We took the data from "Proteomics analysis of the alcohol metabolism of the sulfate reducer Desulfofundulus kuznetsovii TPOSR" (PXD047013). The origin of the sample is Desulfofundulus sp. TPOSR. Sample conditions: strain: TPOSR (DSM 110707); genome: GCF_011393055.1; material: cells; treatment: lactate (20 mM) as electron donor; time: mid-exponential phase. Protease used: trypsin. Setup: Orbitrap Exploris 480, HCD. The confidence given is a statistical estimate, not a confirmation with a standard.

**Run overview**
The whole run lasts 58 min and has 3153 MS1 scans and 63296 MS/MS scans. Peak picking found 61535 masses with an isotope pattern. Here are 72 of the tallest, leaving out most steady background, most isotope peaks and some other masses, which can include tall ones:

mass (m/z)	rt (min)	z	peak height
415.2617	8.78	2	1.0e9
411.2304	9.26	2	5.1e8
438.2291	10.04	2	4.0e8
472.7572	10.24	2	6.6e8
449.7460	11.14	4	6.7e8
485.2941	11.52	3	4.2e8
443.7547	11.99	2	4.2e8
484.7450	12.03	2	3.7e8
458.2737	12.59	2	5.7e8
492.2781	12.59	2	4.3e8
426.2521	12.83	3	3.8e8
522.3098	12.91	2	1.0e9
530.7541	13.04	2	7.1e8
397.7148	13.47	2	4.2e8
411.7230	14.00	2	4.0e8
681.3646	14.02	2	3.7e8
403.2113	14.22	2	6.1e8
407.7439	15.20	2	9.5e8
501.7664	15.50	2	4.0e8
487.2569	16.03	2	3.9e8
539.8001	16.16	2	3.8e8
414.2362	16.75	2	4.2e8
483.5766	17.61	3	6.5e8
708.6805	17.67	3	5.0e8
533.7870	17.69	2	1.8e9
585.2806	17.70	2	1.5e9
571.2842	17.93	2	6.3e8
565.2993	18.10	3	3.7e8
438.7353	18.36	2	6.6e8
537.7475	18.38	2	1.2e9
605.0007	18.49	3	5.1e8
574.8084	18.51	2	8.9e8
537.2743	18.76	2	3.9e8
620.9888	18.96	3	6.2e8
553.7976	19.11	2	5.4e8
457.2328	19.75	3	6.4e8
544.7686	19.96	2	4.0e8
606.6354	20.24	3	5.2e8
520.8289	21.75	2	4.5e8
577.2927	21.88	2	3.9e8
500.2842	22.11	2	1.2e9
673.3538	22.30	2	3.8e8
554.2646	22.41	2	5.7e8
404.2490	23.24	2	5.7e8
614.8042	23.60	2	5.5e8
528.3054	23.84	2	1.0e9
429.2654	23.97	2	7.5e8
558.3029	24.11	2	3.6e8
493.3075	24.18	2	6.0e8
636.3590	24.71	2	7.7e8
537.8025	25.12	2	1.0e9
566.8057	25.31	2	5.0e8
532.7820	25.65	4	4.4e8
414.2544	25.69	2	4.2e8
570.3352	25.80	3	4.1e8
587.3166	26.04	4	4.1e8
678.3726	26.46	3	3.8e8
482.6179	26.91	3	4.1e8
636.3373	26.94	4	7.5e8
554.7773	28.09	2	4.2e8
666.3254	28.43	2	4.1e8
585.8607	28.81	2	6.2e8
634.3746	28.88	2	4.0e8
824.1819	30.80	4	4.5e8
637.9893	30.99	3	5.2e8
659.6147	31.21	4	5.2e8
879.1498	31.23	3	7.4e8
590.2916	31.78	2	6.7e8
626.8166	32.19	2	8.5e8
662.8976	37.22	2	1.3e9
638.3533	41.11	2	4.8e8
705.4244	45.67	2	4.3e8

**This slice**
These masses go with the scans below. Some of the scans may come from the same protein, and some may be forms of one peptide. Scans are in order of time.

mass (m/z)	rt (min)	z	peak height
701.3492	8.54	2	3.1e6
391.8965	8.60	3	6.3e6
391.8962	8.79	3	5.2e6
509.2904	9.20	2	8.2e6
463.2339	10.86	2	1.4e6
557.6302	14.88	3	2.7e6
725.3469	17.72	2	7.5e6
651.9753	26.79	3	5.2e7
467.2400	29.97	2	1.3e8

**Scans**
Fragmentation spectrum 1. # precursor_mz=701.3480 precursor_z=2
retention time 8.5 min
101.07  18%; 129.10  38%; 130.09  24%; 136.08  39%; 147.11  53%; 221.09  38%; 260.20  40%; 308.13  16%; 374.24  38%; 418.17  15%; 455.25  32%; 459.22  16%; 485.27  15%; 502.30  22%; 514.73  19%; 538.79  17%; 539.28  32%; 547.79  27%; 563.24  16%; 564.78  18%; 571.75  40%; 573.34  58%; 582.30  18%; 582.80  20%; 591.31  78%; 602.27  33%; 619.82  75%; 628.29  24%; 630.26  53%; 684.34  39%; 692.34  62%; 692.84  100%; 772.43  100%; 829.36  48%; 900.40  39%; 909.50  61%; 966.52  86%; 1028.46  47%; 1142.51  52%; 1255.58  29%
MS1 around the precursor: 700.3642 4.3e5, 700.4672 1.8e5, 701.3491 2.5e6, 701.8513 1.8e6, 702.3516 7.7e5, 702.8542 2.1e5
Suggested sequence: YGSQGHAQAQNLK, 0.99
Annotation: {"147.11": "y1+", "260.20": "y2+", "374.24": "y3+", "502.30": "y4+", "573.34": "y5+", "772.43": "y7+", "909.50": "y8+", "455.25": "y8++", "966.52": "y9+", "547.79": "y10++", "591.31": "y11++", "619.82": "y12++", "221.09": "b2+", "308.13": "b3+", "630.26": "b6+", "829.36": "b8+", "900.40": "b9+", "1028.46": "b10+", "514.73": "b10++", "1142.51": "b11+", "571.75": "b11++", "1255.58": "b12+", "628.29": "b12++", "129.10": "y1-H2O+", "130.09": "y1-NH3+", "485.27": "y4-NH3+", "539.28": "y10-NH3++", "582.30": "y11-H2O++", "582.80": "y11-NH3++", "418.17": "b4-H2O+", "563.24": "b11-NH3++", "602.27": "a6+", "692.34": "precursor-H2O++", "692.84": "precursor-NH3++", "101.07": "imm Q", "136.08": "imm Y"}

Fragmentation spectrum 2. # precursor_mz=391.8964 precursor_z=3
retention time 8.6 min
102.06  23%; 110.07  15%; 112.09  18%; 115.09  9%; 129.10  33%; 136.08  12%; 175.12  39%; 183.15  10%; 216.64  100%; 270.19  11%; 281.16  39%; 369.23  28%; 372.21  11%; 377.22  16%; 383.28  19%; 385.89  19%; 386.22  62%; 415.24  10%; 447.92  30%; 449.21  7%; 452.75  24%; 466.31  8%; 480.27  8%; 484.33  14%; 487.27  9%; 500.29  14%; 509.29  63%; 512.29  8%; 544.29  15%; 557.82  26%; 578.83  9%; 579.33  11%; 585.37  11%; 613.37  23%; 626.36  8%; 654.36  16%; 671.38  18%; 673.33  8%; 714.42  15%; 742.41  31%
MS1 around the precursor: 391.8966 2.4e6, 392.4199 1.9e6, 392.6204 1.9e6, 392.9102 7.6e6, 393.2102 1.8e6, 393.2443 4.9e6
Suggested sequence: RIITEETRR, 0.99
Annotation: {"175.12": "y1+", "216.64": "y3++", "281.16": "y4++", "452.75": "y7++", "509.29": "y8++", "270.19": "b2+", "383.28": "b3+", "484.33": "b4+", "613.37": "b5+", "742.41": "b6+", "500.29": "b8++", "415.24": "y3-NH3+", "544.29": "y4-NH3+", "673.33": "y5-NH3+", "466.31": "b4-H2O+", "585.37": "a5+", "714.42": "a6+", "385.89": "precursor-H2O+++", "386.22": "precursor-NH3+++", "102.06": "imm E", "112.09": "imm R-NH3"}

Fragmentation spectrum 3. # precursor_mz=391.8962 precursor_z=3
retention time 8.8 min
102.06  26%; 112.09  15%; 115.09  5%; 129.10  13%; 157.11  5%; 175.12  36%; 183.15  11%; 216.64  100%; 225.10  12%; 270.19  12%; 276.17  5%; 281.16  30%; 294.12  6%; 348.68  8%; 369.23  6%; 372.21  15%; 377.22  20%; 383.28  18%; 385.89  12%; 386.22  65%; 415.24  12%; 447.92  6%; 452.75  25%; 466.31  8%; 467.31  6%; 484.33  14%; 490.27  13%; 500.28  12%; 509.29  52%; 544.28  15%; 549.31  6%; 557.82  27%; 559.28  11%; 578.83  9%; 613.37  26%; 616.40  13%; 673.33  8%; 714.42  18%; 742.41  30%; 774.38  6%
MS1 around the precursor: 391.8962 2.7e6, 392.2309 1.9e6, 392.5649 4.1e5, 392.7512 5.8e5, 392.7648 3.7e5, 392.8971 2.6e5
Same precursor as scan 2 and at about the same time. The peaks in common include that scan's b5+, b6+, b8++, y1+, y3++, y4++, y7++ and y8++.
Suggested sequence: RIITEETRR, 0.99
Annotation: {"175.12": "y1+", "216.64": "y3++", "281.16": "y4++", "452.75": "y7++", "509.29": "y8++", "270.19": "b2+", "383.28": "b3+", "484.33": "b4+", "613.37": "b5+", "742.41": "b6+", "500.28": "b8++", "157.11": "y1-H2O+", "415.24": "y3-NH3+", "544.28": "y4-NH3+", "673.33": "y5-NH3+", "774.38": "y6-NH3+", "466.31": "b4-H2O+", "714.42": "a6+", "385.89": "precursor-H2O+++", "386.22": "precursor-NH3+++", "102.06": "imm E", "112.09": "imm R-NH3"}

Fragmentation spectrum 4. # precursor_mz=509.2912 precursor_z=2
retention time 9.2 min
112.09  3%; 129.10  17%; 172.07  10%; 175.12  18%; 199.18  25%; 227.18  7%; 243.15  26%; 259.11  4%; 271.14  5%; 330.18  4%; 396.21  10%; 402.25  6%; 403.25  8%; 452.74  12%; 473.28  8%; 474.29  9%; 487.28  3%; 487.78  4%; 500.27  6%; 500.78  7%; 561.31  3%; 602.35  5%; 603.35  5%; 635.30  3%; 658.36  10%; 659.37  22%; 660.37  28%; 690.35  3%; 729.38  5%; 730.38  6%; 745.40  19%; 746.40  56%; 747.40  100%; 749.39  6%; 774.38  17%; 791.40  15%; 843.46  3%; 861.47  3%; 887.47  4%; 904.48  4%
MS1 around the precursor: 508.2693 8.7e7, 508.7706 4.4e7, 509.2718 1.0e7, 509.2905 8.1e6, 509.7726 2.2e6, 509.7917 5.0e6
Compared with scan 3, the neutral mass is about 156.10 Da lighter. Recurring here: that scan's y1+ and y7++. Shifted by that mass: scan 3's b3+ to 227.18 (b2+ here).
Suggested sequence: IITEETRR, 0.85 / something unlisted, 0.15
Annotation: {"175.12": "y1+", "561.31": "y4+", "690.35": "y5+", "791.40": "y6+", "396.21": "y6++", "904.48": "y7+", "452.74": "y7++", "227.18": "b2+", "843.46": "b7+", "774.38": "y6-NH3+", "887.47": "y7-NH3+", "199.18": "a2+", "500.78": "precursor-NH3++", "112.09": "imm R-NH3"}
Probable co-eluting peptide: GGGVSGQAGAVR (2+, m/z 508.27): b3+ 172.07, b4+ 271.14, y4+ 402.25, y5+ 473.28, y7+ 658.36, y8+ 745.40

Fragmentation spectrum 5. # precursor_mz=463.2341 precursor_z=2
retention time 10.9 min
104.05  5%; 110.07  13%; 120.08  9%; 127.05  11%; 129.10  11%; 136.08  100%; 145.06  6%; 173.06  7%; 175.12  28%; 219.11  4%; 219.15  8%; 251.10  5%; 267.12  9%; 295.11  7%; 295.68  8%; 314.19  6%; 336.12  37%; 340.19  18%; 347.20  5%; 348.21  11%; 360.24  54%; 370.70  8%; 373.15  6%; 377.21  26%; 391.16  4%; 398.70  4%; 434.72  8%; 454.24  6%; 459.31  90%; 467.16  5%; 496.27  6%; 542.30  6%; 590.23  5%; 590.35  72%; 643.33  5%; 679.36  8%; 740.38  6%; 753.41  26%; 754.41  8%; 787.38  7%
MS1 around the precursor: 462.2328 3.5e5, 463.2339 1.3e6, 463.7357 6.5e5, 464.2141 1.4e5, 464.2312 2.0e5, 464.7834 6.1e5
Suggested sequence: GDYMVGKR, 0.99
Annotation: {"175.12": "y1+", "360.24": "y3+", "459.31": "y4+", "590.35": "y5+", "295.68": "y5++", "753.41": "y6+", "377.21": "y6++", "434.72": "y7++", "173.06": "b2+", "336.12": "b3+", "467.16": "b4+", "145.06": "a2+", "267.12": "int YM-CO", "295.11": "int YM", "104.05": "imm M", "136.08": "imm Y"}

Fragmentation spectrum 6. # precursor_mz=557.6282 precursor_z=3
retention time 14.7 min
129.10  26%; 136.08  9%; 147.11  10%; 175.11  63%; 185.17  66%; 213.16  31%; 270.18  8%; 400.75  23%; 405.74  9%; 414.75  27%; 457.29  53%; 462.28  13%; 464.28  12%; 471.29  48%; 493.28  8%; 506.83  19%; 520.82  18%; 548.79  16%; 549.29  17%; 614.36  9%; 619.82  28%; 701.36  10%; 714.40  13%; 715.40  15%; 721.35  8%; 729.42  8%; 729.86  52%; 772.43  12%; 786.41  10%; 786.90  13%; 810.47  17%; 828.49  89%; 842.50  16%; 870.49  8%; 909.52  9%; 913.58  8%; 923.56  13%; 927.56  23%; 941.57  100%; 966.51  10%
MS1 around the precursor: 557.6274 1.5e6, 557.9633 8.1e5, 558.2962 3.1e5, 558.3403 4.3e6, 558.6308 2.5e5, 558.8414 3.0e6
Relative to scan 1, the neutral mass is about 269.18 Da heavier. Recurring here: scan 1's y1+, y7+, y9+ and y12++.
Suggested sequence: VLGYGSQGHAQAQNLK, 0.70 / VIGYGSQGHAQAQNLK, 0.15
These differ only by I and L, which have the same mass.
Annotation under the best match: {"147.11": "y1+", "772.43": "y7+", "966.51": "y9+", "619.82": "y12++", "729.86": "y14++", "786.41": "y15++", "213.16": "b2+", "270.18": "b3+", "129.10": "y1-H2O+", "721.35": "y14-NH3++", "185.17": "a2+", "136.08": "imm Y", "786.90": "y15++ iso1"}

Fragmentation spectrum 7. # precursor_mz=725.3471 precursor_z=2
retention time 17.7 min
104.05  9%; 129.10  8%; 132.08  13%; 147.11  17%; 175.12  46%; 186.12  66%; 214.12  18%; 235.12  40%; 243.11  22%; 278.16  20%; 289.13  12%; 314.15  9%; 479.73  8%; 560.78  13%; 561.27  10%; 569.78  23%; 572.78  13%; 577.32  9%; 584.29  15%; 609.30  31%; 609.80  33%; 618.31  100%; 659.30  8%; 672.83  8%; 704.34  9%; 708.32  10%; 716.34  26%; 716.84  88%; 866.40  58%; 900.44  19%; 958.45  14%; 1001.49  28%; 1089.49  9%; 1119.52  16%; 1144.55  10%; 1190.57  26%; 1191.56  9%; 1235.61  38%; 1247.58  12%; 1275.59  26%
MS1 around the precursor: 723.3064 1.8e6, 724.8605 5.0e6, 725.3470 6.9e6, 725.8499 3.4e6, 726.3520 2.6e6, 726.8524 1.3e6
Suggested sequence: NQANRPMFNAMR, 0.75 / something unlisted, 0.25
Annotation: {"175.12": "y1+", "866.40": "y7+", "243.11": "b2+", "314.15": "b3+", "584.29": "b5+", "1144.55": "b10+", "572.78": "b10++", "1275.59": "b11+", "289.13": "y2-NH3+", "1119.52": "y9-NH3+", "1190.57": "y10-NH3+", "1247.58": "a11+", "716.34": "precursor-H2O++", "716.84": "precursor-NH3++", "104.05": "imm M"}

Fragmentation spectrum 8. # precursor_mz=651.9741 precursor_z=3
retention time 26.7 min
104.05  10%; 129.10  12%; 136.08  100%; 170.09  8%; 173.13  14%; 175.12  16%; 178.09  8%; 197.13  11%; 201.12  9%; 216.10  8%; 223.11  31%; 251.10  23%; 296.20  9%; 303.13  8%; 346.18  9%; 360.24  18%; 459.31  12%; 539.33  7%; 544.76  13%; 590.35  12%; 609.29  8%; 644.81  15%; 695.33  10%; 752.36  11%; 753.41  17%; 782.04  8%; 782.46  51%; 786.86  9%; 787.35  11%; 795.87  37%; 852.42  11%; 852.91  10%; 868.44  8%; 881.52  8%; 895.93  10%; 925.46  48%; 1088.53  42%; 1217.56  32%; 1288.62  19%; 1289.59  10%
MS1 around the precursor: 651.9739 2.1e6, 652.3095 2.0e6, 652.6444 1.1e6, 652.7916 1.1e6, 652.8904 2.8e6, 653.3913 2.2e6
Against scan 5, the neutral mass is about 1028.45 Da heavier. The peaks in common include that scan's y1+, y3+, y4+, y5+ and y6+.
Suggested sequence: YSISNTAEYGDYMVGKR, 0.99
Annotation: {"175.12": "y1+", "360.24": "y3+", "459.31": "y4+", "590.35": "y5+", "753.41": "y6+", "868.44": "y7+", "925.46": "y8+", "1088.53": "y9+", "544.76": "y9++", "1217.56": "y10+", "609.29": "y10++", "1288.62": "y11+", "644.81": "y11++", "695.33": "y12++", "752.36": "y13++", "795.87": "y14++", "852.42": "y15++", "895.93": "y16++", "251.10": "b2+", "786.86": "y14-H2O++", "787.35": "y14-NH3++", "346.18": "b3-H2O+", "223.11": "a2+", "173.13": "int SI-CO", "201.12": "int SI", "216.10": "int NT", "303.13": "int SNT", "104.05": "imm M", "136.08": "imm Y"}

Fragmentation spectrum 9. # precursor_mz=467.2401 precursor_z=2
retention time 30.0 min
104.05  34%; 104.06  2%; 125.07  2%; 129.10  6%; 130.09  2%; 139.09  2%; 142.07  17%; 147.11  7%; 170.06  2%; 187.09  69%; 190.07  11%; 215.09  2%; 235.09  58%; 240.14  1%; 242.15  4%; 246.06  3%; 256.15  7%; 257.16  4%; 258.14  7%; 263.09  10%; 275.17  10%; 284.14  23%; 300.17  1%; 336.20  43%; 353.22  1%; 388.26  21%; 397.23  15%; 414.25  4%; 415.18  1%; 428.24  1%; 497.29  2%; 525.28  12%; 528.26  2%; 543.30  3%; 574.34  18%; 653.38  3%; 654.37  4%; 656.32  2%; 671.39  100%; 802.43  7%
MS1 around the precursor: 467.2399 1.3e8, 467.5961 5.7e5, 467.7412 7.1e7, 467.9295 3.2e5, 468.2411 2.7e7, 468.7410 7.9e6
Suggested sequence: MMPWLQK, 0.99
Annotation: {"147.11": "y1+", "275.17": "y2+", "388.26": "y3+", "574.34": "y4+", "671.39": "y5+", "336.20": "y5++", "802.43": "y6+", "263.09": "b2+", "129.10": "y1-H2O+", "130.09": "y1-NH3+", "257.16": "y2-H2O+", "258.14": "y2-NH3+", "654.37": "y5-NH3+", "235.09": "a2+", "242.15": "int LQ", "256.15": "int PW-CO", "284.14": "int PW", "300.17": "int WL", "397.23": "int PWL", "415.18": "int MPW", "525.28": "int PWLQ", "528.26": "int MPWL", "104.05": "imm M"}

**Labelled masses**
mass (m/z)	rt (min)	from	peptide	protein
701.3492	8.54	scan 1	YGSQGHAQAQNLK	ilvC
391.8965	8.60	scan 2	RIITEETRR	ilvC
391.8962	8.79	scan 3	RIITEETRR	ilvC
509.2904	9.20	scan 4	IITEETRR	ilvC
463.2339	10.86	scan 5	GDYMVGKR	ilvC
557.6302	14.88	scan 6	VLGYGSQGHAQAQNLK (I or L uncertain)	ilvC
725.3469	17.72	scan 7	NQANRPMFNAMR (uncertain)	a variant or close relative of ilvC, if the peptide is right
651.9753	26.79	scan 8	YSISNTAEYGDYMVGKR	ilvC
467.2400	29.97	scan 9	MMPWLQK	ilvC

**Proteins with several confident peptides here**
- Scans 1, 2, 3, 4, 5, 6, 8 and 9: 7 peptides of Ketol-acid reductoisomerase (NADP(+)) (ilvC, A0A1M6E5V0, Desulfofundulus thermosubterraneus). These scans cover residues 22-37, 249-273 and 324-330 of its 331 residues. Scan 7 may belong here too.